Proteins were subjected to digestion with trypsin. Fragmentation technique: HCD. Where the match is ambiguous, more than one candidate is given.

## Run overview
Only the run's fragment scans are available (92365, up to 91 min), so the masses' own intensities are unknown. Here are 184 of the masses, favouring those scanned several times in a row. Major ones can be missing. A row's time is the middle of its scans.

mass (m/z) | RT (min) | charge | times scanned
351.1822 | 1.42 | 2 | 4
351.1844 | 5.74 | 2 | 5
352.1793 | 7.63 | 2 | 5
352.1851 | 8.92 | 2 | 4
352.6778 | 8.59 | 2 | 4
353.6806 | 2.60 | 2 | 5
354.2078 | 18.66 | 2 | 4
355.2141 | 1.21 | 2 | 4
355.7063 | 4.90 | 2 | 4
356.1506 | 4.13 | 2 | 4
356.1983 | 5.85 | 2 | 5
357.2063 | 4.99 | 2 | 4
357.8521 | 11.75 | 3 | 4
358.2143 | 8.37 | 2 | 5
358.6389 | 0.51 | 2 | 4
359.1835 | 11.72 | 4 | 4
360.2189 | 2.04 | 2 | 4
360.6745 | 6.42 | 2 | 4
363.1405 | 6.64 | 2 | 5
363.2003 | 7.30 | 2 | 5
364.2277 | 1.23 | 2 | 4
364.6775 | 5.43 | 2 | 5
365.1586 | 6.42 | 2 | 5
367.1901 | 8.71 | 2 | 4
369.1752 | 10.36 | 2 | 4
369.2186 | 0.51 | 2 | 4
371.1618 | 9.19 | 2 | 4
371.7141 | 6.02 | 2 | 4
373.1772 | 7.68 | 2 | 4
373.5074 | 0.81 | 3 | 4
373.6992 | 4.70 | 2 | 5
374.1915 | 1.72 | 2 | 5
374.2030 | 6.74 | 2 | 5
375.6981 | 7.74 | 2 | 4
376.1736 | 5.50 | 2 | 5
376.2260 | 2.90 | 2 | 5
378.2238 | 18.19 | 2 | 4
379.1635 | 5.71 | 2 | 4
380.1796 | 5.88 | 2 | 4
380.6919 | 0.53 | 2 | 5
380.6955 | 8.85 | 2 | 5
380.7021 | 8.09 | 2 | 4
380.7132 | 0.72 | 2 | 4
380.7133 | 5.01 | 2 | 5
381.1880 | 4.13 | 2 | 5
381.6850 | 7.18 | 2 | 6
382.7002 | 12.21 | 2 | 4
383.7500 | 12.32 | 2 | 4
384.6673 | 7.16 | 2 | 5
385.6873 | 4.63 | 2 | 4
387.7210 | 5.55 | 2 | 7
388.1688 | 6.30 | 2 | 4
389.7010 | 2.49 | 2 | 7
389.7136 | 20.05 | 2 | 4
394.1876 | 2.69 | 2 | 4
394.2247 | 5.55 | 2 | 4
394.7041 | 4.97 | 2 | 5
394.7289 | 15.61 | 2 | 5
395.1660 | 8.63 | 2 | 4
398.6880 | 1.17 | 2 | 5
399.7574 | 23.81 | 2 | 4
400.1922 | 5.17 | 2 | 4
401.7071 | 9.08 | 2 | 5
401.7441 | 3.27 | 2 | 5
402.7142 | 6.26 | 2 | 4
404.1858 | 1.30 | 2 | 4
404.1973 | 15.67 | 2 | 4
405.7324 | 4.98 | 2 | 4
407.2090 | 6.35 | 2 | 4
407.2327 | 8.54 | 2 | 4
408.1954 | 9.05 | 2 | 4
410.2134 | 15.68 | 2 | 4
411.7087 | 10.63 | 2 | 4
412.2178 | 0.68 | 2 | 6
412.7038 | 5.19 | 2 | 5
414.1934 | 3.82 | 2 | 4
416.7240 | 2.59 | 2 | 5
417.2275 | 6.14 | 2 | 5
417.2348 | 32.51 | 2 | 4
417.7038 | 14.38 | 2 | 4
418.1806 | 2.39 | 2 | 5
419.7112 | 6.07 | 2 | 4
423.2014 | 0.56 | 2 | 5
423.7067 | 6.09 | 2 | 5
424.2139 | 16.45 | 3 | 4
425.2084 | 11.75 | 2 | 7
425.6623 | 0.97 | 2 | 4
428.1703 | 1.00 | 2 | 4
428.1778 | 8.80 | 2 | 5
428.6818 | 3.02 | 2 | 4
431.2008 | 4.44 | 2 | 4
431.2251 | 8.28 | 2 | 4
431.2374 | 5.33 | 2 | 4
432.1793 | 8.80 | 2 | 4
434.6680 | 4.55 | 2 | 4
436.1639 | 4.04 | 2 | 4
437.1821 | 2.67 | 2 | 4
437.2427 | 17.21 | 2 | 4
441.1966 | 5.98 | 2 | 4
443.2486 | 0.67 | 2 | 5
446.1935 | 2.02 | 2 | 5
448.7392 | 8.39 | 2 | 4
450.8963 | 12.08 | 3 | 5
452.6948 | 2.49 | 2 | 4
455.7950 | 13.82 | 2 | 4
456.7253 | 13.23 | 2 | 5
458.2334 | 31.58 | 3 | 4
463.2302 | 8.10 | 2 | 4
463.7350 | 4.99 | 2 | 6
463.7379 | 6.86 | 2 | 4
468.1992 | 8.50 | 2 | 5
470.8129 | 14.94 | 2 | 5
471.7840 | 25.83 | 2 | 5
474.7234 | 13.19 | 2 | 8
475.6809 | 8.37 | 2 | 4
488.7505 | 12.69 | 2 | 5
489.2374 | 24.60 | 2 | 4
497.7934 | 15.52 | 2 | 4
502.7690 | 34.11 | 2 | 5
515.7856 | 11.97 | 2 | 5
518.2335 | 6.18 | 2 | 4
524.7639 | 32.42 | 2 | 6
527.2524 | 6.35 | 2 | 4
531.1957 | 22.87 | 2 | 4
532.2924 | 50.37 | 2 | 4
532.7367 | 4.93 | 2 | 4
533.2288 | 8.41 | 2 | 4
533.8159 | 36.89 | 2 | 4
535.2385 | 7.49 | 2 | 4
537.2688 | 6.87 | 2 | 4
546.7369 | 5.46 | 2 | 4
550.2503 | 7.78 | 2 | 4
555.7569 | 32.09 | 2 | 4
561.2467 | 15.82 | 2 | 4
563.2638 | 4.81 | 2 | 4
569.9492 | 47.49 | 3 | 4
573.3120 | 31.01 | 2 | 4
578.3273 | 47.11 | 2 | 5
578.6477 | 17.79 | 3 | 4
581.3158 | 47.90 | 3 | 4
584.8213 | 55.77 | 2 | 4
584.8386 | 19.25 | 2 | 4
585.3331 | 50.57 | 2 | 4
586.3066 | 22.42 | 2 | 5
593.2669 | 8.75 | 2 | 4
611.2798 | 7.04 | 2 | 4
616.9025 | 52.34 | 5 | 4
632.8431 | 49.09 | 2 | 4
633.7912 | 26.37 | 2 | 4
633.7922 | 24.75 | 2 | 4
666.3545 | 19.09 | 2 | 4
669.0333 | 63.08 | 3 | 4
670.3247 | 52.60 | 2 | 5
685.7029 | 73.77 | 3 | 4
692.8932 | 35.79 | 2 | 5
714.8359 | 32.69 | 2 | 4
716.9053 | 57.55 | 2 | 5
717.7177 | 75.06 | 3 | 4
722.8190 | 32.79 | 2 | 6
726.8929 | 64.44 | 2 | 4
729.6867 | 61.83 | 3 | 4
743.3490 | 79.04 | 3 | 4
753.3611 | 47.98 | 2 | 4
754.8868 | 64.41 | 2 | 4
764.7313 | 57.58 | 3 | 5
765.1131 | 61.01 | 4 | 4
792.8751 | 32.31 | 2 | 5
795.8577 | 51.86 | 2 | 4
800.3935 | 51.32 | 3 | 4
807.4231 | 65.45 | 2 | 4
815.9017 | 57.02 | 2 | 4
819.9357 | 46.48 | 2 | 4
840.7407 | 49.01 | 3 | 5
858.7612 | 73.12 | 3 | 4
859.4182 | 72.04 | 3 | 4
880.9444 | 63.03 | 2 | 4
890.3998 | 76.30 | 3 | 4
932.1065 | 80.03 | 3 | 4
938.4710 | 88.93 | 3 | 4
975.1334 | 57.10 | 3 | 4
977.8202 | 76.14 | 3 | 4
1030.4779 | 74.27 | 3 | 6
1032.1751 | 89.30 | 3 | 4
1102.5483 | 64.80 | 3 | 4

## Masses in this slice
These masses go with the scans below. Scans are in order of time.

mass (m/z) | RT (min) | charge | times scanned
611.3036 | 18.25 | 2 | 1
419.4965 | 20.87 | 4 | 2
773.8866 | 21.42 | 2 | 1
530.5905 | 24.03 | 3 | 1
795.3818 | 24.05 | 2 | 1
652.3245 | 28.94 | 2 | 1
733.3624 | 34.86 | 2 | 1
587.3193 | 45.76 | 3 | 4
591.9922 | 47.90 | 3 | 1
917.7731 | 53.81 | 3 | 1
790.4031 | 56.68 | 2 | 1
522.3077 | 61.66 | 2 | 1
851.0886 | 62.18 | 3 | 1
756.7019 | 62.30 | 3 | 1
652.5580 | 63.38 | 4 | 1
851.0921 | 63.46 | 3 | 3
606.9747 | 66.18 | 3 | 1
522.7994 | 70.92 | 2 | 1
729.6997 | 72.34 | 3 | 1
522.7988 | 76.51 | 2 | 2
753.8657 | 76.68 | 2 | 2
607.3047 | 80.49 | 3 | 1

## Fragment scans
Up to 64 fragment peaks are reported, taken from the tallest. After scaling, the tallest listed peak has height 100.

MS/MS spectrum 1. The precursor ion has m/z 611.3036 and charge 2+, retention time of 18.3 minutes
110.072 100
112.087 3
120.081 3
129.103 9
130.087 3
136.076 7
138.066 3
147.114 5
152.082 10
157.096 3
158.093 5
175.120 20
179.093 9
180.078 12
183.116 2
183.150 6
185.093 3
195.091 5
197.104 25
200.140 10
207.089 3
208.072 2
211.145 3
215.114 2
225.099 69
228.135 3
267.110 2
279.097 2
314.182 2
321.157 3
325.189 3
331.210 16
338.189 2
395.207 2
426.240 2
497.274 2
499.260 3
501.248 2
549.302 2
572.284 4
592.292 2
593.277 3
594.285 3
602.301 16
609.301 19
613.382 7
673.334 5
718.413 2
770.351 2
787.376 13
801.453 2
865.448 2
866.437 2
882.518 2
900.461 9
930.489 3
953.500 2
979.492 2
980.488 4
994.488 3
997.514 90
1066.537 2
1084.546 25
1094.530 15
What each peak is:
| m/z | ion |
|---|---|
| 175.12 | y1 +R |
| 501.25 | y3 +YY |
| 572.28 | y4 +A |
| 673.33 | y5 +T |
| 787.38 | y6 +N |
| 900.46 | y7 +L |
| 997.51 | y8 +P |
| 499.26 | y8 2+ |
| 1084.55 | y9 +S |
| 225.10 | b2 +HS |
| 158.09 | y1-NH3 |
| 321.16 | y2-NH3 |
| 770.35 | y6-NH3 |
| 980.49 | y8-NH3 |
| 1066.54 | y9-H2O |
| 207.09 | b2-H2O |
| 197.10 | a2 |
| 602.30 | prec-H2O 2+ |
| 157.10 | internal SP-CO |
| 183.15 | internal PL-CO |
| 185.09 | internal SP |
| 200.14 | internal LN-CO |
| 211.15 | internal PL |
| 228.14 | internal LN |
| 325.19 | internal PLN |
| 426.24 | internal PLNT |
| 497.27 | internal PLNTA |
| 110.07 | imm(H) |
| 112.09 | imm(R-NH3) |
| 136.08 | imm(Y) |
Peptide candidates:
1. HSPLNTAYYR (99%)

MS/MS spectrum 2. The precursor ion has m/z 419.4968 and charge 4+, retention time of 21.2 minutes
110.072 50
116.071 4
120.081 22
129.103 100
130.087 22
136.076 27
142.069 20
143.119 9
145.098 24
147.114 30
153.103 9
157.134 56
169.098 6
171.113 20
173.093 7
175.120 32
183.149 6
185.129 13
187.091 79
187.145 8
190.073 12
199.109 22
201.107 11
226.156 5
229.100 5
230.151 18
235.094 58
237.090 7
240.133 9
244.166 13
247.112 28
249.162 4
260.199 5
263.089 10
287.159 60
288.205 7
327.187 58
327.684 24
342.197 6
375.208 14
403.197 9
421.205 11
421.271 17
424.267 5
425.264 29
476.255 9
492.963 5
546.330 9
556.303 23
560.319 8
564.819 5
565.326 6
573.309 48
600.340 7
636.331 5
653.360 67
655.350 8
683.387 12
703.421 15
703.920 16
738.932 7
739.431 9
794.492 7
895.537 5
What each peak is:
| m/z | ion |
|---|---|
| 147.11 | y1 +K |
| 260.20 | y2 +L |
| 546.33 | y5 +GQT |
| 895.54 | y8 +IVH |
| 421.27 | y11 3+ +LRP |
| 703.42 | y13 2+ +GS |
| 738.93 | y14 2+ +A |
| 492.96 | y14 3+ |
| 199.11 | b2 +PT |
| 683.39 | b7 |
| 342.20 | b7 2+ |
| 565.33 | b11 2+ |
| 129.10 | y1-H2O |
| 130.09 | y1-NH3 |
| 171.11 | a2 |
| 110.07 | imm(H) |
| 703.92 | y13 2+ isotope |
| 739.43 | y14 2+ isotope |
Peptide candidates:
1. PTAGSLRPIVHGQTLK (99%)

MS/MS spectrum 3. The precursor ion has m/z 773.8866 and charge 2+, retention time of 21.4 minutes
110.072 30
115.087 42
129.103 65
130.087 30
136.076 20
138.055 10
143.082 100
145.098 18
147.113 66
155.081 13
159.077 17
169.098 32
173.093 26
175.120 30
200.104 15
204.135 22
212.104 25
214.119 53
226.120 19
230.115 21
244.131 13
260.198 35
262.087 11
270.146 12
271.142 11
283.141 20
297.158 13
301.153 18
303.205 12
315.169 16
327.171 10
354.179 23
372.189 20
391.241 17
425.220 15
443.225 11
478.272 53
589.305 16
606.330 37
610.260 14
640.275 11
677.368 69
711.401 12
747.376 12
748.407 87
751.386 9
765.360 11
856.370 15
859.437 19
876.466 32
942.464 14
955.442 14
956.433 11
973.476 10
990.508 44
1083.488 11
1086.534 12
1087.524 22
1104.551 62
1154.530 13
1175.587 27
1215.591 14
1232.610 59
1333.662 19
What each peak is:
| m/z | ion |
|---|---|
| 147.11 | y1 +K |
| 260.20 | y2 +L |
| 391.24 | y3 +M |
| 478.27 | y4 +S |
| 606.33 | y5 +Q |
| 677.37 | y6 +A |
| 748.41 | y7 +A |
| 876.47 | y8 +Q |
| 990.51 | y9 +N |
| 1104.55 | y10 +N |
| 1175.59 | y11 +A |
| 1232.61 | y12 +G |
| 1333.66 | y13 +T |
| 143.08 | b2 +AA |
| 214.12 | b3 +A |
| 315.17 | b4 +T |
| 372.19 | b5 +G |
| 443.23 | b6 +A |
| 129.10 | y1-H2O |
| 130.09 | y1-NH3 |
| 589.31 | y5-NH3 |
| 859.44 | y8-NH3 |
| 973.48 | y9-NH3 |
| 1086.53 | y10-H2O |
| 1087.52 | y10-NH3 |
| 1215.59 | y12-NH3 |
| 297.16 | b4-H2O |
| 354.18 | b5-H2O |
| 425.22 | b6-H2O |
| 115.09 | a2 |
| 145.10 | internal AT-CO |
| 155.08 | internal AT-H2O |
| 159.08 | internal TG |
| 173.09 | internal AT |
| 200.10 | internal QA |
| 212.10 | internal ATG-H2O |
| 226.12 | internal AAT-H2O |
| 230.12 | internal ATG |
| 244.13 | internal AAT |
| 271.14 | internal QAA |
| 301.15 | internal AATG |
Peptide candidates:
1. AAATGANNQAAQSMLK (75%)
2. other (25%)

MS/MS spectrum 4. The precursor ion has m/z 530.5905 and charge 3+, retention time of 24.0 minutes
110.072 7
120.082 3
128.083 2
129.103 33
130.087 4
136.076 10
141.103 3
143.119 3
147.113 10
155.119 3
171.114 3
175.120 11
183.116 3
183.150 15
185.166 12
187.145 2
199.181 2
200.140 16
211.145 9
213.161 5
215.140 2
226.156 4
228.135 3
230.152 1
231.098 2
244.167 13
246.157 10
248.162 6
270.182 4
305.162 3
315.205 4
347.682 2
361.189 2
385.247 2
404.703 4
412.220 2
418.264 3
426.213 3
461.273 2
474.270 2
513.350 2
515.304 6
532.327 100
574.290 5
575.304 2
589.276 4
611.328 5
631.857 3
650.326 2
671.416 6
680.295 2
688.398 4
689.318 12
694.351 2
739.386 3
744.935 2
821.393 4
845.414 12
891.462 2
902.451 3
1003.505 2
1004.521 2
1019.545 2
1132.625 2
What each peak is:
| m/z | ion |
|---|---|
| 175.12 | y1 +R |
| 246.16 | y2 +A |
| 361.19 | y3 +D |
| 474.27 | y4 +I |
| 611.33 | y5 +H |
| 739.39 | y6 +Q |
| 902.45 | y7 +Y |
| 1003.51 | y8 +T |
| 228.14 | b2 +NI |
| 200.14 | a2 |
| 110.07 | imm(H) |
| 136.08 | imm(Y) |
Peptide candidates:
1. NIEETTYQHIDAR (99%)

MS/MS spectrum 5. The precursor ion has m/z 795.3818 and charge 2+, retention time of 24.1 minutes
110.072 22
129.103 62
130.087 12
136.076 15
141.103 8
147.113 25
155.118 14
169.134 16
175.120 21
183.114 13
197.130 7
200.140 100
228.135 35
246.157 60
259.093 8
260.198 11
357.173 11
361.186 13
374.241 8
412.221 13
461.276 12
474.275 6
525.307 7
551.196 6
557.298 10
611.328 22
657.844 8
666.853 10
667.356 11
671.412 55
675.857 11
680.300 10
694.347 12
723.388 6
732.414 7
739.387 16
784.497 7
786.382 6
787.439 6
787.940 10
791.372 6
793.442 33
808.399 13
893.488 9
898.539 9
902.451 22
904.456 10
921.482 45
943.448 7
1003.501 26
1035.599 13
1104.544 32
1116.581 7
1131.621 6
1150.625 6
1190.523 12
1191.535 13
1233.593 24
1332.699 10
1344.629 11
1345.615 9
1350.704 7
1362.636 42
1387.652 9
Same neutral mass as scan 4, in a different charge state and at about the same time. The peaks in common include scan 4's y1, y2, y3, y4, y5, y6, y7 and y8.
What each peak is:
| m/z | ion |
|---|---|
| 175.12 | y1 +R |
| 246.16 | y2 +A |
| 361.19 | y3 +D |
| 474.28 | y4 +I |
| 611.33 | y5 +H |
| 739.39 | y6 +Q |
| 902.45 | y7 +Y |
| 1003.50 | y8 +T |
| 1104.54 | y9 +T |
| 1233.59 | y10 +E |
| 1362.64 | y11 +E |
| 228.14 | b2 +NI |
| 1345.62 | y11-NH3 |
| 200.14 | a2 |
| 786.38 | prec-H2O 2+ |
| 259.09 | internal EE |
| 110.07 | imm(H) |
| 136.08 | imm(Y) |
Peptide candidates:
1. NIEETTYQHIDAR (99%)

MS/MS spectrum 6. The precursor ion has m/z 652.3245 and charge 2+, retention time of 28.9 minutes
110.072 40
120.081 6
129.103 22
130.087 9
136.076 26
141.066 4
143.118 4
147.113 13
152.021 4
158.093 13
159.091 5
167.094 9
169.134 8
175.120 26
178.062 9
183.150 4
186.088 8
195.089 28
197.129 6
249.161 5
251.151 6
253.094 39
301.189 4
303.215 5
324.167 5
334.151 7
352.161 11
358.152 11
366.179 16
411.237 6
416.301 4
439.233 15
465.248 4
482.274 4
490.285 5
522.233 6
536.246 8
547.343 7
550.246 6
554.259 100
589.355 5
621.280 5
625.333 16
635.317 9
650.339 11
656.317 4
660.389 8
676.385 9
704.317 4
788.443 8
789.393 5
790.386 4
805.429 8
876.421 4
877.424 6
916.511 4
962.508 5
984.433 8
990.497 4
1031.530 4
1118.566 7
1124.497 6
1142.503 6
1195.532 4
What each peak is:
| m/z | ion |
|---|---|
| 175.12 | y1 +R |
| 490.29 | y4 +MAL |
| 589.36 | y5 +V |
| 660.39 | y6 +A |
| 788.44 | y7 +Q |
| 916.51 | y8 +Q |
| 1031.53 | y9 +D |
| 1118.57 | y10 +S |
| 186.09 | b2 +NA |
| 158.09 | a2 |
Peptide candidates:
1. NASDQQAVMALR (90%)

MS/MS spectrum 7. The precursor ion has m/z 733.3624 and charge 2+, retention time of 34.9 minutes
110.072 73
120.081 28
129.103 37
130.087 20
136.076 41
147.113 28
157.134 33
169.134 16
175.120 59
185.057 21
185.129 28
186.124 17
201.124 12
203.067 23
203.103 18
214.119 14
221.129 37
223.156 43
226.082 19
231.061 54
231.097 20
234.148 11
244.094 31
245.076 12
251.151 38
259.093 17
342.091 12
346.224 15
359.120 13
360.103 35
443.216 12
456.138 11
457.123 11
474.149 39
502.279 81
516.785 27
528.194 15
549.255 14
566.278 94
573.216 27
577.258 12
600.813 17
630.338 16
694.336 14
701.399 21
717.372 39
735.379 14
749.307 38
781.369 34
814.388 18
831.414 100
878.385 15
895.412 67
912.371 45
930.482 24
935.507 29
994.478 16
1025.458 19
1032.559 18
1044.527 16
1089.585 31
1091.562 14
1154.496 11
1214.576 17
What each peak is:
| m/z | ion |
|---|---|
| 147.11 | y1 +K |
| 234.15 | y2 +S |
| 1214.58 | y11 |
| 251.15 | b2 +HL |
| 129.10 | y1-H2O |
| 130.09 | y1-NH3 |
| 346.22 | b3-H2O |
| 223.16 | a2 |
| 110.07 | imm(H) |
| 120.08 | imm(F) |
| 136.08 | imm(Y) |
Peptide candidates:
1. HLLGENFAADYSK with an M+1 precursor (40%)
2. other (60%)

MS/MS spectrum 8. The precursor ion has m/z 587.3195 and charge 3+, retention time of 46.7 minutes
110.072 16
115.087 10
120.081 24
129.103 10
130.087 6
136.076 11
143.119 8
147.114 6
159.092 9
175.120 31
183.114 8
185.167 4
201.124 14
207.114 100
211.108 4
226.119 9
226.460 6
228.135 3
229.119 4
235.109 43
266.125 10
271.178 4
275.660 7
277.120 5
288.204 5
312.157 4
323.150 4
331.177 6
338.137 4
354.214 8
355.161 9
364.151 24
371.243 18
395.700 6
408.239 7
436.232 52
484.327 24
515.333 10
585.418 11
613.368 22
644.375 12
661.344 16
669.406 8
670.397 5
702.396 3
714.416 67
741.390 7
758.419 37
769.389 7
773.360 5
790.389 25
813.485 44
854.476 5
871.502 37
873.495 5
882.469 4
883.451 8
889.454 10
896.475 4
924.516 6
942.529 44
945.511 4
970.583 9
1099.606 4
What each peak is:
| m/z | ion |
|---|---|
| 175.12 | y1 +R |
| 288.20 | y2 +L |
| 515.33 | y4 +NL |
| 644.38 | y5 +E |
| 758.42 | y6 +N |
| 871.50 | y7 +L |
| 1099.61 | y9 +EV |
| 266.13 | b2 +HQ |
| 323.15 | b3 +G |
| 436.23 | b4 +L |
| 661.34 | b6 +PQ |
| 331.18 | b6 2+ |
| 790.39 | b7 +E |
| 395.70 | b7 2+ |
| 889.45 | b8 +V |
| 271.18 | y2-NH3 |
| 741.39 | y6-NH3 |
| 854.48 | y7-NH3 |
| 773.36 | b7-NH3 |
| 408.24 | a4 |
| 355.16 | internal PQE |
| 110.07 | imm(H) |
Peptide candidates:
1. HQGLPQEVLNENLLR (99%)

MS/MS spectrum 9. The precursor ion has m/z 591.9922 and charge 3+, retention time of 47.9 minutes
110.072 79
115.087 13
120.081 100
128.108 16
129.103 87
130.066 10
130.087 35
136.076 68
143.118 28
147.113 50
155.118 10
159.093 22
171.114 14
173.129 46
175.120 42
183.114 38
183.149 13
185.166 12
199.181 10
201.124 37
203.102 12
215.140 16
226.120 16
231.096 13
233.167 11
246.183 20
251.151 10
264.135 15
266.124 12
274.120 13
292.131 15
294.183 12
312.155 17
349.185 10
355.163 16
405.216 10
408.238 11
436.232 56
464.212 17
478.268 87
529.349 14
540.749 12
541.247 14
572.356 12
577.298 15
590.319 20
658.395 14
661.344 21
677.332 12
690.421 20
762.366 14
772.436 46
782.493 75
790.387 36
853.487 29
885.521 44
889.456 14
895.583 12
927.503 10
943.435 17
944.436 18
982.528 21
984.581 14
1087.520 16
What each peak is:
| m/z | ion |
|---|---|
| 175.12 | y1 +R |
| 658.40 | y5 |
| 772.44 | y6 +N |
| 885.52 | y7 +L |
| 984.58 | y8 +V |
| 266.12 | b2 +HQ |
| 436.23 | b4 +GL |
| 661.34 | b6 +PQ |
| 790.39 | b7 +E |
| 889.46 | b8 +V |
| 408.24 | a4 |
| 355.16 | internal PQE |
| 110.07 | imm(H) |
Peptide candidates:
1. HQGLPQEVLNE[+14.0157]NLLR (30%)
2. other (70%)

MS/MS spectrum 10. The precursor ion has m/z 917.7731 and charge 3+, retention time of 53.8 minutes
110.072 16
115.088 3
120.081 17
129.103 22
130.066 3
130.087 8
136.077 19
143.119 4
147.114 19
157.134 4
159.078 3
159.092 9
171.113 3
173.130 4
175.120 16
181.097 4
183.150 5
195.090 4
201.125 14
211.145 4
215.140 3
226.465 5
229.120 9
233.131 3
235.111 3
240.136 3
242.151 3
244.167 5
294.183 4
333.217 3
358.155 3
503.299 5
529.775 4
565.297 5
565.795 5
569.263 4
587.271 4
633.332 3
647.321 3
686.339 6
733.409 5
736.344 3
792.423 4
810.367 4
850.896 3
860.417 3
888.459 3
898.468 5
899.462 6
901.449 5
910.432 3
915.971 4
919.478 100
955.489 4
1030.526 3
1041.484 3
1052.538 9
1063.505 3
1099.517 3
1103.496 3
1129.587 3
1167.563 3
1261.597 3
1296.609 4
What each peak is:
| m/z | ion |
|---|---|
| 147.11 | y1 +K |
| 792.42 | y7 |
| 955.49 | y8 +Y |
| 1052.54 | y9 +P |
| 1167.56 | y10 +D |
| 1296.61 | y11 +E |
| 1041.48 | y17 2+ |
| 229.12 | b2 +DI |
| 529.78 | b9 2+ |
| 1129.59 | b10 +A |
| 565.30 | b10 2+ |
| 129.10 | y1-H2O |
| 130.09 | y1-NH3 |
| 201.13 | a2 |
| 110.07 | imm(H) |
| 120.08 | imm(F) |
| 136.08 | imm(Y) |
| 565.80 | b10 2+ isotope |
Peptide candidates:
1. DILQTVHHNAYYEDPYAQEFGIK (90%)

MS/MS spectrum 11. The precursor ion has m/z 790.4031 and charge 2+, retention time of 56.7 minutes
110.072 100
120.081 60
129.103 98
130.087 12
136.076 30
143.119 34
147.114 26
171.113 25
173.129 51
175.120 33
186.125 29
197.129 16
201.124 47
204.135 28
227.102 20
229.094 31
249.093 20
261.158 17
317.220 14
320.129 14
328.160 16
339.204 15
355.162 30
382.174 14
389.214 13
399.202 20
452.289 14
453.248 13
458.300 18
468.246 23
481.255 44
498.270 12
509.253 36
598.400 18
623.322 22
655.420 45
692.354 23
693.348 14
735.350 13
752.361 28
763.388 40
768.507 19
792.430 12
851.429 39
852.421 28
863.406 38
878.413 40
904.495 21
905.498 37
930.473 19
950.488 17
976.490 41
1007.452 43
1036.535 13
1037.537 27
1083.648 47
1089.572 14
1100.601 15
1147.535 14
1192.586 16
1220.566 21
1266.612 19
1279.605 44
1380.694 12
What each peak is:
| m/z | ion |
|---|---|
| 147.11 | y1 +K |
| 204.14 | y2 +G |
| 261.16 | y3 +G |
| 389.21 | y5 +GA |
| 623.32 | y7 +SF |
| 752.36 | y8 +E |
| 851.43 | y9 +V |
| 950.49 | y10 +V |
| 1037.54 | y11 +S |
| 1266.61 | y13 +DN |
| 201.12 | b2 +SL |
| 129.10 | y1-H2O |
| 130.09 | y1-NH3 |
| 186.13 | y2-H2O |
| 173.13 | a2 |
| 120.08 | imm(F) |
Peptide candidates:
1. SLIDNSVVESFGAGGK (99%)

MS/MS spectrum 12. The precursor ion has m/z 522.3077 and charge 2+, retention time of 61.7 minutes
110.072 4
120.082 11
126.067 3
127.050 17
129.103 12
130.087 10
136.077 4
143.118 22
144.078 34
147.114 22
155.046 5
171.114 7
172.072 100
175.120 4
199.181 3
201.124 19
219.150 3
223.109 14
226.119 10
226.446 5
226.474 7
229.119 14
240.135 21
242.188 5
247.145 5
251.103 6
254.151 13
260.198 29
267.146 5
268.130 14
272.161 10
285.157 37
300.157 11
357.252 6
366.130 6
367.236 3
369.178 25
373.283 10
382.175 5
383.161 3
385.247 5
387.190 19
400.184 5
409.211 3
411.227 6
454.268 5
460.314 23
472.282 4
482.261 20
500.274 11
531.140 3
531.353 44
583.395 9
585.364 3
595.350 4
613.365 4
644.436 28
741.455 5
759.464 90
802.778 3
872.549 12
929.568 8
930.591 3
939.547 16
What each peak is:
| m/z | ion |
|---|---|
| 147.11 | y1 +K |
| 260.20 | y2 +L |
| 373.28 | y3 +L |
| 460.31 | y4 +S |
| 531.35 | y5 +A |
| 644.44 | y6 +I |
| 759.46 | y7 +D |
| 872.55 | y8 +I |
| 929.57 | y9 +G |
| 172.07 | b2 +NG |
| 285.16 | b3 +I |
| 400.18 | b4 +D |
| 129.10 | y1-H2O |
| 130.09 | y1-NH3 |
| 242.19 | y2-H2O |
| 741.46 | y7-H2O |
| 155.05 | b2-NH3 |
| 267.15 | b3-H2O |
| 268.13 | b3-NH3 |
| 382.18 | b4-H2O |
| 383.16 | b4-NH3 |
| 144.08 | a2 |
| 143.12 | internal GI-CO |
| 171.11 | internal GI |
| 201.12 | internal SL |
| 229.12 | internal ID |
| 254.15 | internal IAS-H2O |
| 272.16 | internal IAS |
| 300.16 | internal DIA |
| 385.25 | internal IASL |
| 387.19 | internal DIAS |
Peptide candidates:
1. NGIDIASLLK (50%)
2. NGLDIASLLK (50%)

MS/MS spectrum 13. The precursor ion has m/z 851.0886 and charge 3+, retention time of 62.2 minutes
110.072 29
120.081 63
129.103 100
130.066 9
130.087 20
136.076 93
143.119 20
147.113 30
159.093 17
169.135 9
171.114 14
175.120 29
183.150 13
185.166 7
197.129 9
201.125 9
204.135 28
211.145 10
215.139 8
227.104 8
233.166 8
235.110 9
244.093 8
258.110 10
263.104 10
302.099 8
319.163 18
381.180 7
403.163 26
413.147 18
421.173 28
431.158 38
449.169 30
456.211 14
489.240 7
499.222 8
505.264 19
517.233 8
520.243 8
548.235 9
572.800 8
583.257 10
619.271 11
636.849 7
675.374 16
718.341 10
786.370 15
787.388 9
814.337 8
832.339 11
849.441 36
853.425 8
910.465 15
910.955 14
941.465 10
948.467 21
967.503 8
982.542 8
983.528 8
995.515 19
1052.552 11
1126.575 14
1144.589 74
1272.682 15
What each peak is:
| m/z | ion |
|---|---|
| 147.11 | y1 +K |
| 204.14 | y2 +G |
| 319.16 | y3 +D |
| 505.26 | y5 +SV |
| 675.37 | y7 +GI |
| 948.47 | y10 +GTD |
| 1144.59 | y12 +PV |
| 572.80 | y12 2+ |
| 1272.68 | y13 +K |
| 636.85 | y13 2+ |
| 910.47 | y18 2+ |
| 995.52 | y20 2+ +GI |
| 449.17 | b4 |
| 619.27 | b6 +LG |
| 129.10 | y1-H2O |
| 130.09 | y1-NH3 |
| 1126.58 | y12-H2O |
| 431.16 | b4-H2O |
| 421.17 | a4 |
| 143.12 | internal LG-CO |
| 169.14 | internal T[-18.0106]L-CO |
| 171.11 | internal LG |
| 197.13 | internal T[-18.0106]L |
| 201.13 | internal IS |
| 235.11 | internal FD-CO |
| 263.10 | internal FD |
| 302.10 | internal DAD |
| 120.08 | imm(F) |
| 136.08 | imm(Y) |
Peptide candidates:
1. YDST[-18.0106]LGIFDADVKPVGTDGISVDGK (35%)
2. YDS[-18.0106]TLGIFDADVKPVGTDGISVDGK (25%)
3. YD[-18.0106]STLGIFDADVKPVGTDGISVDGK (25%)

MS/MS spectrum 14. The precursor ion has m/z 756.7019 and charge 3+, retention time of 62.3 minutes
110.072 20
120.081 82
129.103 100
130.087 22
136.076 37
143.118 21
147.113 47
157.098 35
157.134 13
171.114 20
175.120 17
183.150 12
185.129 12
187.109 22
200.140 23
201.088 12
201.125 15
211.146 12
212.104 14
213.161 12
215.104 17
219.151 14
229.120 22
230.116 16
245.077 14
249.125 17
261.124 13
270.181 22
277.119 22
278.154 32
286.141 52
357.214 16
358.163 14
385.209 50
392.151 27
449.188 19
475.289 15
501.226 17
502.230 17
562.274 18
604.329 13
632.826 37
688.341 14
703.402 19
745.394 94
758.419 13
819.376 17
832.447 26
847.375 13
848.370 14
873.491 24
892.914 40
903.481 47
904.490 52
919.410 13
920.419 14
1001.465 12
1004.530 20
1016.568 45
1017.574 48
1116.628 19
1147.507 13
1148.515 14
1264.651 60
What each peak is:
| m/z | ion |
|---|---|
| 147.11 | y1 +K |
| 278.15 | y2 +M |
| 745.39 | y7 |
| 873.49 | y8 +K |
| 1004.53 | y9 +M |
| 1264.65 | y11 +PY |
| 632.83 | y11 2+ |
| 819.38 | y14 2+ +EDE |
| 892.91 | y15 2+ +F |
| 157.10 | b2 +VG |
| 270.18 | b3 +L |
| 385.21 | b4 +D |
| 130.09 | y1-NH3 |
| 261.12 | y2-NH3 |
| 688.34 | y12-H2O 2+ |
| 129.10 | a2 |
| 357.21 | a4 |
| 143.12 | internal GL-CO |
| 157.13 | internal LA-CO |
| 171.11 | internal GL |
| 185.13 | internal LA |
| 187.11 | internal DV-CO |
| 201.09 | internal AE |
| 201.13 | internal LD-CO |
| 215.10 | internal DV |
| 229.12 | internal LD |
| 245.08 | internal ED |
| 249.13 | internal FE-CO |
| 277.12 | internal FE |
| 286.14 | internal GLD |
| 120.08 | imm(F) |
| 136.08 | imm(Y) |
Peptide candidates:
1. VGLDVFEDEPYMKPGLAEMK (99%)

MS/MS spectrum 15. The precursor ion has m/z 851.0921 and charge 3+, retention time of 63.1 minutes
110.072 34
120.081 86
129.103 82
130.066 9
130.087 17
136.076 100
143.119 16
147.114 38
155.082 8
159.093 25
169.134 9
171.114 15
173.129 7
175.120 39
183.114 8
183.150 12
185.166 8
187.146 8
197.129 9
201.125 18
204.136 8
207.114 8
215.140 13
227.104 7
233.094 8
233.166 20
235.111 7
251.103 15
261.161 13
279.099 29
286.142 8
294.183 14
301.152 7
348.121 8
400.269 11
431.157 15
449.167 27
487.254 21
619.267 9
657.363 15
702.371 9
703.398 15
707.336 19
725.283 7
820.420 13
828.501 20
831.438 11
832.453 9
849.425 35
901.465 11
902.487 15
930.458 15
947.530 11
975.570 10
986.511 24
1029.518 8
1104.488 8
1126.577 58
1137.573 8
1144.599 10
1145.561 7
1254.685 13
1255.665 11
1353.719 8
What each peak is: -
Peptide candidates: unknown

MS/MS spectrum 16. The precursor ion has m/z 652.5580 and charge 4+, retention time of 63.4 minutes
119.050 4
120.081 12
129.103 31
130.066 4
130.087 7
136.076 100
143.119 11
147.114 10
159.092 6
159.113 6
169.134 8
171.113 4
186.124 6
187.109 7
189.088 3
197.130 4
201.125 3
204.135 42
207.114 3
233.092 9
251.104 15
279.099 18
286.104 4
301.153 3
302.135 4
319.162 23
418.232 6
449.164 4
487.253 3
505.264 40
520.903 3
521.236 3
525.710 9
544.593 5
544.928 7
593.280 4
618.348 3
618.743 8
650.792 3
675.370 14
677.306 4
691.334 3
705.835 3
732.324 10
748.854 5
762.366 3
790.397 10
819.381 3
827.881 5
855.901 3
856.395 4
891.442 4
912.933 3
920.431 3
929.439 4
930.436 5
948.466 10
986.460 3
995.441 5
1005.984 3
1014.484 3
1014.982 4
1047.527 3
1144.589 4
What each peak is:
| m/z | ion |
|---|---|
| 147.11 | y1 +K |
| 204.14 | y2 +G |
| 319.16 | y3 +D |
| 418.23 | y4 +V |
| 505.26 | y5 +S |
| 618.35 | y6 +I |
| 675.37 | y7 +G |
| 790.40 | y8 +D |
| 891.44 | y9 +T |
| 948.47 | y10 +G |
| 1047.53 | y11 +V |
| 1144.59 | y12 +P |
| 855.90 | y17 2+ |
| 929.44 | y18 2+ +F |
| 1014.48 | y20 2+ +GI |
| 279.10 | b2 +YD |
| 732.32 | b13 2+ |
| 995.44 | b19 2+ |
| 129.10 | y1-H2O |
| 130.09 | y1-NH3 |
| 186.12 | y2-H2O |
| 187.11 | y2-NH3 |
| 301.15 | y3-H2O |
| 302.14 | y3-NH3 |
| 487.25 | y5-H2O |
| 920.43 | y18-H2O 2+ |
| 449.16 | b4-H2O |
| 251.10 | a2 |
| 143.12 | internal LG-CO |
| 169.13 | internal PV-CO |
| 171.11 | internal LG |
| 189.09 | internal ST |
| 197.13 | internal PV |
| 201.13 | internal IS |
| 120.08 | imm(F) |
| 136.08 | imm(Y) |
| 856.40 | y17 2+ isotope |
| 1014.98 | y20 2+ isotope |
Peptide candidates:
1. YDSTLGIFDADVKPVGTDGISVDGK, carrying a calcium ion in place of two protons (+37.947 Da) at an undetermined site (90%)

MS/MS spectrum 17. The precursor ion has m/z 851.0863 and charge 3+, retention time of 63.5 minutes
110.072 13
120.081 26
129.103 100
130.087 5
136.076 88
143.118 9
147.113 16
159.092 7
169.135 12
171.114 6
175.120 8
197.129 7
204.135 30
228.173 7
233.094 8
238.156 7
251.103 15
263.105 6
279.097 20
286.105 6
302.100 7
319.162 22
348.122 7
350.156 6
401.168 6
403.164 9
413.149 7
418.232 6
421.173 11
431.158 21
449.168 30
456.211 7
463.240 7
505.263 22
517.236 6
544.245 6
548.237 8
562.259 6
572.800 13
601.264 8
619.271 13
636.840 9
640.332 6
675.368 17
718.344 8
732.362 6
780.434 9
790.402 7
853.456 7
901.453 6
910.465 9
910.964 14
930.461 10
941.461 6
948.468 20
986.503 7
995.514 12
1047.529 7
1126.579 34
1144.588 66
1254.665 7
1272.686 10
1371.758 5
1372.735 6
What each peak is:
| m/z | ion |
|---|---|
| 147.11 | y1 +K |
| 204.14 | y2 +G |
| 319.16 | y3 +D |
| 418.23 | y4 +V |
| 505.26 | y5 +S |
| 675.37 | y7 +GI |
| 790.40 | y8 +D |
| 948.47 | y10 +GT |
| 1047.53 | y11 +V |
| 1144.59 | y12 +P |
| 572.80 | y12 2+ |
| 1272.69 | y13 +K |
| 636.84 | y13 2+ |
| 1371.76 | y14 +V |
| 910.47 | y18 2+ |
| 995.51 | y20 2+ +GI |
| 279.10 | b2 +YD |
| 449.17 | b4 +ST[-18.0106] |
| 562.26 | b5 +L |
| 619.27 | b6 +G |
| 732.36 | b7 +I |
| 129.10 | y1-H2O |
| 130.09 | y1-NH3 |
| 930.46 | y10-H2O |
| 1126.58 | y12-H2O |
| 1254.67 | y13-H2O |
| 901.45 | y18-H2O 2+ |
| 986.50 | y20-H2O 2+ |
| 348.12 | b3-H2O |
| 431.16 | b4-H2O |
| 544.25 | b5-H2O |
| 601.26 | b6-H2O |
| 251.10 | a2 |
| 421.17 | a4 |
| 143.12 | internal LG-CO |
| 169.14 | internal T[-18.0106]L-CO |
| 171.11 | internal LG |
| 197.13 | internal T[-18.0106]L |
| 228.17 | internal VK |
| 263.11 | internal FD |
| 286.11 | internal DST[-18.0106] |
| 302.10 | internal DAD |
| 401.17 | internal DADV |
| 120.08 | imm(F) |
| 136.08 | imm(Y) |
| 910.96 | y18 2+ isotope |
Peptide candidates:
1. YDST[-18.0106]LGIFDADVKPVGTDGISVDGK (45%)
2. YDS[-18.0106]TLGIFDADVKPVGTDGISVDGK (40%)

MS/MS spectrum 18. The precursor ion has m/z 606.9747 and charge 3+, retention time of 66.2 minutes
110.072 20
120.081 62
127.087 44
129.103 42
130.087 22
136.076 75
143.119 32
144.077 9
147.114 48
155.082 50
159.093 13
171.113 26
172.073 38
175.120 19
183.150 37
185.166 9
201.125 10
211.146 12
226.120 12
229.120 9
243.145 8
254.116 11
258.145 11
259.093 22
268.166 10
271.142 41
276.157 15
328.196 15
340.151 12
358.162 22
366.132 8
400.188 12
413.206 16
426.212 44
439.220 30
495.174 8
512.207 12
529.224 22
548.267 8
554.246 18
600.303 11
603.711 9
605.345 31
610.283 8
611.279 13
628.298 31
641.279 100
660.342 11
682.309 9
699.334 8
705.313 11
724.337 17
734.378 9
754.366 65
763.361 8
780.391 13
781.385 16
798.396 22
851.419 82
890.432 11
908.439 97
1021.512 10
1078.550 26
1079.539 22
What each peak is:
| m/z | ion |
|---|---|
| 147.11 | y1 +K |
| 276.16 | y2 +E |
| 439.22 | y3 +Y |
| 554.25 | y4 +D |
| 641.28 | y5 +S |
| 754.37 | y6 +L |
| 851.42 | y7 +P |
| 426.21 | y7 2+ |
| 908.44 | y8 +G |
| 1021.51 | y9 +L |
| 1078.55 | y10 +G |
| 172.07 | b2 +NG |
| 271.14 | b3 +V |
| 400.19 | b4 +E |
| 529.22 | b5 +E |
| 628.30 | b6 +V |
| 798.40 | b8 +LG |
| 129.10 | y1-H2O |
| 130.09 | y1-NH3 |
| 258.15 | y2-H2O |
| 890.43 | y8-H2O |
| 254.12 | b3-NH3 |
| 512.21 | b5-NH3 |
| 610.28 | b6-H2O |
| 611.28 | b6-NH3 |
| 780.39 | b8-H2O |
| 781.39 | b8-NH3 |
| 144.08 | a2 |
| 243.15 | a3 |
| 600.30 | a6 |
| 127.09 | internal GP-CO |
| 143.12 | internal LG-CO |
| 155.08 | internal GP |
| 171.11 | internal LG |
| 183.15 | internal PL-CO |
| 201.13 | internal LS |
| 211.15 | internal PL |
| 229.12 | internal VE |
| 259.09 | internal EE |
| 268.17 | internal LGP |
| 340.15 | internal VEE-H2O |
| 358.16 | internal VEE |
| 366.13 | internal SDY |
| 413.21 | internal PLSD |
| 495.17 | internal SDYE |
| 705.31 | internal PLSDYE |
| 136.08 | imm(Y) |
Peptide candidates:
1. NGVEEVLGLGPLSDYEK (99%)

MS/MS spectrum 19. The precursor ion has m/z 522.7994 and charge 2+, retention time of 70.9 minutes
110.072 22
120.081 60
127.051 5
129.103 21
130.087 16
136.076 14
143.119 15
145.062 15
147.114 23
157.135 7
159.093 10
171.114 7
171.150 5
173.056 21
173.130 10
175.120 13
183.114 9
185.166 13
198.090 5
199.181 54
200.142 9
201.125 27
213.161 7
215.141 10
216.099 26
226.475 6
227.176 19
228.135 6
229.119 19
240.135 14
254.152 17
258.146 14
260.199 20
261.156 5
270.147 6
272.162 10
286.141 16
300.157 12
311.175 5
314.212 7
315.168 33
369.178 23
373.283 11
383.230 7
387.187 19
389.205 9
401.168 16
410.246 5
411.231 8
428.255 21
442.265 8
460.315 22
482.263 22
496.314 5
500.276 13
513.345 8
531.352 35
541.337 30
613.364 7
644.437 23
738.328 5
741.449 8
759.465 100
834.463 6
What each peak is:
| m/z | ion |
|---|---|
| 147.11 | y1 +K |
| 260.20 | y2 +L |
| 373.28 | y3 +L |
| 460.32 | y4 +S |
| 531.35 | y5 +A |
| 644.44 | y6 +I |
| 759.47 | y7 +D |
| 173.06 | b2 +N[+0.9840]G |
| 286.14 | b3 +I |
| 401.17 | b4 +D |
| 129.10 | y1-H2O |
| 130.09 | y1-NH3 |
| 513.35 | y5-H2O |
| 314.21 | y6-NH3 2+ |
| 741.45 | y7-H2O |
| 145.06 | a2 |
| 258.15 | a3 |
| 254.15 | internal IAS-H2O |
| 272.16 | internal IAS |
| 300.16 | internal DIA |
| 387.19 | internal DIAS |
Peptide candidates:
1. N[+0.9840]GIDIASLLK (50%)
2. N[+0.9840]GLDIASLLK (50%)

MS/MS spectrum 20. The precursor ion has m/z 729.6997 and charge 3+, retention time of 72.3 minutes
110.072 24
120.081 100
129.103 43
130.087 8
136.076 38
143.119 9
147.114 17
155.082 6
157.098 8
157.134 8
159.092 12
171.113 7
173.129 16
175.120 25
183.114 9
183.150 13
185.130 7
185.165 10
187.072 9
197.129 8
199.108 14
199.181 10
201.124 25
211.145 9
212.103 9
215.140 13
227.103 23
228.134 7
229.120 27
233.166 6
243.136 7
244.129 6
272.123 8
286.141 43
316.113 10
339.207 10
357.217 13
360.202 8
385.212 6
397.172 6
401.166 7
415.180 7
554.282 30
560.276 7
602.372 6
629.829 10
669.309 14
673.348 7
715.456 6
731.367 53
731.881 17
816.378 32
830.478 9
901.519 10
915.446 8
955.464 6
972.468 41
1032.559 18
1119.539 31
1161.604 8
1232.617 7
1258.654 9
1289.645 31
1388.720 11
What each peak is:
| m/z | ion |
|---|---|
| 175.12 | y1 +R |
| 360.20 | y4 +GGA |
| 554.28 | y6 +GH |
| 669.31 | y7 +D |
| 816.38 | y8 +F |
| 915.45 | y9 +V |
| 972.47 | y10 +G |
| 1119.54 | y11 +F |
| 560.28 | y11 2+ |
| 1232.62 | y12 +L |
| 1289.65 | y13 +G |
| 1388.72 | y14 +V |
| 229.12 | b2 +ID |
| 286.14 | b3 +G |
| 385.21 | b4 +V |
| 201.12 | a2 |
| 357.22 | a4 |
| 129.10 | internal GV-CO |
| 143.12 | internal GL-CO |
| 157.10 | internal GV |
| 171.11 | internal GL |
| 187.07 | internal EG |
| 272.12 | internal DGV |
| 316.11 | internal EGE |
| 401.17 | internal DGVE |
| 110.07 | imm(H) |
| 120.08 | imm(F) |
Peptide candidates:
1. IDGVEGEVVGLFGVFDGHGGAR (99%)

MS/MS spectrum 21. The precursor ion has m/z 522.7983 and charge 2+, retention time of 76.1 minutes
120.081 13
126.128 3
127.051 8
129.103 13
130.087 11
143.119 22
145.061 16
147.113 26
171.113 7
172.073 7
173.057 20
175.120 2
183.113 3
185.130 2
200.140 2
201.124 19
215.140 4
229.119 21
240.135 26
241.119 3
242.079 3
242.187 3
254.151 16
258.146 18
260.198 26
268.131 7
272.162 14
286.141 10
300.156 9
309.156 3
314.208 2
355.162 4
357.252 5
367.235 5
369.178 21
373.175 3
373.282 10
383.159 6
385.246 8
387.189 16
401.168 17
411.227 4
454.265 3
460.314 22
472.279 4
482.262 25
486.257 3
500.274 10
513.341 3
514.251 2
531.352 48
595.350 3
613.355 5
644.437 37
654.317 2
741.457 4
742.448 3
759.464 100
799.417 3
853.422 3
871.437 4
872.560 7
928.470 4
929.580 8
What each peak is:
| m/z | ion |
|---|---|
| 147.11 | y1 +K |
| 260.20 | y2 +L |
| 373.28 | y3 +L |
| 460.31 | y4 +S |
| 531.35 | y5 +A |
| 644.44 | y6 +I |
| 759.46 | y7 +D |
| 173.06 | b2 +N[+0.9840]G |
| 286.14 | b3 +I |
| 401.17 | b4 +D |
| 514.25 | b5 +I |
| 129.10 | y1-H2O |
| 130.09 | y1-NH3 |
| 242.19 | y2-H2O |
| 513.34 | y5-H2O |
| 314.21 | y6-NH3 2+ |
| 741.46 | y7-H2O |
| 268.13 | b3-H2O |
| 383.16 | b4-H2O |
| 654.32 | b7-H2O |
| 145.06 | a2 |
| 258.15 | a3 |
| 373.18 | a4 |
| 486.26 | a5 |
| 143.12 | internal GI-CO |
| 171.11 | internal GI |
| 183.11 | internal SL-H2O |
| 185.13 | internal IA |
| 201.12 | internal SL |
| 229.12 | internal ID |
| 254.15 | internal IAS-H2O |
| 272.16 | internal IAS |
| 300.16 | internal DIA |
| 385.25 | internal IASL |
| 387.19 | internal DIAS |
Peptide candidates:
1. N[+0.9840]GIDIASLLK (50%)
2. N[+0.9840]GLDIASLLK (50%)

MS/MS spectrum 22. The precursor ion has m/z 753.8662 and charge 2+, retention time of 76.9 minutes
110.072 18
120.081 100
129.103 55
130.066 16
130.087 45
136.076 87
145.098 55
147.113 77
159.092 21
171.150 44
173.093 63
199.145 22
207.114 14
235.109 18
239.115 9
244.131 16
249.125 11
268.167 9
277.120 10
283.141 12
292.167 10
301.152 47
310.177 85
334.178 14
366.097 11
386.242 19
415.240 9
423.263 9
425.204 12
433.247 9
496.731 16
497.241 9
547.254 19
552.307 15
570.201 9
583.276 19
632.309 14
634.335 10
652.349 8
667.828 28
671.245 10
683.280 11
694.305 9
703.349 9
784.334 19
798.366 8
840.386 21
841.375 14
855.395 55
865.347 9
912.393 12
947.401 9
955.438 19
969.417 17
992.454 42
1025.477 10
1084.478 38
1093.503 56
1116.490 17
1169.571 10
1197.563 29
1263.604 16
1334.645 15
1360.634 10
What each peak is:
| m/z | ion |
|---|---|
| 147.11 | y1 +K |
| 310.18 | y2 +Y |
| 423.26 | y3 +L |
| 552.31 | y4 +E |
| 798.37 | y6 +MD |
| 855.40 | y7 +G |
| 992.45 | y8 +H |
| 496.73 | y8 2+ |
| 1093.50 | y9 +T |
| 547.25 | y9 2+ |
| 1263.60 | y11 +GI |
| 632.31 | y11 2+ |
| 1334.65 | y12 +A |
| 667.83 | y12 2+ |
| 703.35 | y13 2+ +A |
| 173.09 | b2 +TA |
| 244.13 | b3 +A |
| 301.15 | b4 +G |
| 652.35 | b7 +ITH |
| 955.44 | b10 +GMD |
| 1084.48 | b11 +E |
| 1197.56 | b12 +L |
| 1360.63 | b13 +Y |
| 129.10 | y1-H2O |
| 130.09 | y1-NH3 |
| 292.17 | y2-H2O |
| 283.14 | b4-H2O |
| 634.34 | b7-H2O |
| 145.10 | a2 |
| 1169.57 | a12 |
| 239.12 | internal TH |
| 110.07 | imm(H) |
| 136.08 | imm(Y) |
Peptide candidates:
1. TAAGITHGMDELYK (99%)

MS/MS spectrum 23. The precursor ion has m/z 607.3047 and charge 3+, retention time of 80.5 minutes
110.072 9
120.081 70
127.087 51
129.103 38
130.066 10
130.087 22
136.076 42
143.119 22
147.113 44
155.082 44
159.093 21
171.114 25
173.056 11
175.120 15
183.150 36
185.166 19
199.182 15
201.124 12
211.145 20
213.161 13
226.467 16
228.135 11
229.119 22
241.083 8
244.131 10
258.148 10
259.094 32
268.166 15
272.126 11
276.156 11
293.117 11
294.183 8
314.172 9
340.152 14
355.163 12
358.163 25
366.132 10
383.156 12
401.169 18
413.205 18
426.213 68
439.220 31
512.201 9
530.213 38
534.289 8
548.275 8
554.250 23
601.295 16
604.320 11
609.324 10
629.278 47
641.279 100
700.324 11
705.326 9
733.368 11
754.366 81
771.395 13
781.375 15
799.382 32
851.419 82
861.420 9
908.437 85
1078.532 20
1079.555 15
Relative to scan 18, this peptide measures about 0.99 Da heavier. Recurring here: scan 18's y2, y3, y4, y5, y6, y7, y7 2+ and y8. Shifted by that mass: scan 18's b2 to 173.06, b3 to 272.13, b4 to 401.17, b5 to 530.21, b6 to 629.28.
What each peak is:
| m/z | ion |
|---|---|
| 147.11 | y1 +K |
| 276.16 | y2 +E |
| 439.22 | y3 +Y |
| 554.25 | y4 +D |
| 641.28 | y5 +S |
| 754.37 | y6 +L |
| 851.42 | y7 +P |
| 426.21 | y7 2+ |
| 908.44 | y8 +G |
| 173.06 | b2 +N[+0.9840]G |
| 272.13 | b3 +V |
| 401.17 | b4 +E |
| 530.21 | b5 +E |
| 629.28 | b6 +V |
| 799.38 | b8 +LG |
| 129.10 | y1-H2O |
| 130.09 | y1-NH3 |
| 258.15 | y2-H2O |
| 383.16 | b4-H2O |
| 512.20 | b5-H2O |
| 781.38 | b8-H2O |
| 244.13 | a3 |
| 771.40 | a8 |
| 127.09 | internal GP-CO |
| 143.12 | internal LG-CO |
| 155.08 | internal GP |
| 171.11 | internal LG |
| 183.15 | internal PL-CO |
| 185.17 | internal VL-CO |
| 201.12 | internal LS |
| 211.15 | internal PL |
| 213.16 | internal VL |
| 228.14 | internal GLG |
| 229.12 | internal VE |
| 241.08 | internal EE-H2O |
| 259.09 | internal EE |
| 268.17 | internal LGP |
| 340.15 | internal VEE-H2O |
| 358.16 | internal VEE |
| 366.13 | internal SDY |
| 413.21 | internal PLSD |
| 136.08 | imm(Y) |
Peptide candidates:
1. N[+0.9840]GVEEVLGLGPLSDYEK (99%)

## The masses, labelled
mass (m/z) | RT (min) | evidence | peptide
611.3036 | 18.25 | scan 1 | HSPLNTAYYR
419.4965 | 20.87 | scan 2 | PTAGSLRPIVHGQTLK
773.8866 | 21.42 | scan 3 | AAATGANNQAAQSMLK (uncertain)
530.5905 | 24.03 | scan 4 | NIEETTYQHIDAR
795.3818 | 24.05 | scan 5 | NIEETTYQHIDAR
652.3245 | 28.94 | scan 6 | NASDQQAVMALR
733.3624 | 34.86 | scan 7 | HLLGENFAADYSK with an M+1 precursor (only a guess)
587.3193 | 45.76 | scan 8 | HQGLPQEVLNENLLR
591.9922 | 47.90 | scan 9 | HQGLPQEVLNE[+14.0157]NLLR (only a guess)
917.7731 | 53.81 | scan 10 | DILQTVHHNAYYEDPYAQEFGIK
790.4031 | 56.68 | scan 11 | SLIDNSVVESFGAGGK
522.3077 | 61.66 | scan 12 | NGIDIASLLK (I or L uncertain)
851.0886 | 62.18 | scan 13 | YDST[-18.0106]LGIFDADVKPVGTDGISVDGK (site uncertain)
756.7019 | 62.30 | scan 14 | VGLDVFEDEPYMKPGLAEMK
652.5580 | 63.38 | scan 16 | YDSTLGIFDADVKPVGTDGISVDGK plus a calcium ion in place of two protons (+37.947 Da), site not determined
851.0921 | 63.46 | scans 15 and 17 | YDST[-18.0106]LGIFDADVKPVGTDGISVDGK (site uncertain)
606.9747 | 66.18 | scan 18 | NGVEEVLGLGPLSDYEK
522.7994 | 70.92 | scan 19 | N[+0.9840]GIDIASLLK (I or L uncertain)
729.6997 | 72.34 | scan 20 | IDGVEGEVVGLFGVFDGHGGAR
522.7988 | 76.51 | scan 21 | N[+0.9840]GIDIASLLK (I or L uncertain)
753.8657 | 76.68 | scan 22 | TAAGITHGMDELYK
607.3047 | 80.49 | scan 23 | N[+0.9840]GVEEVLGLGPLSDYEK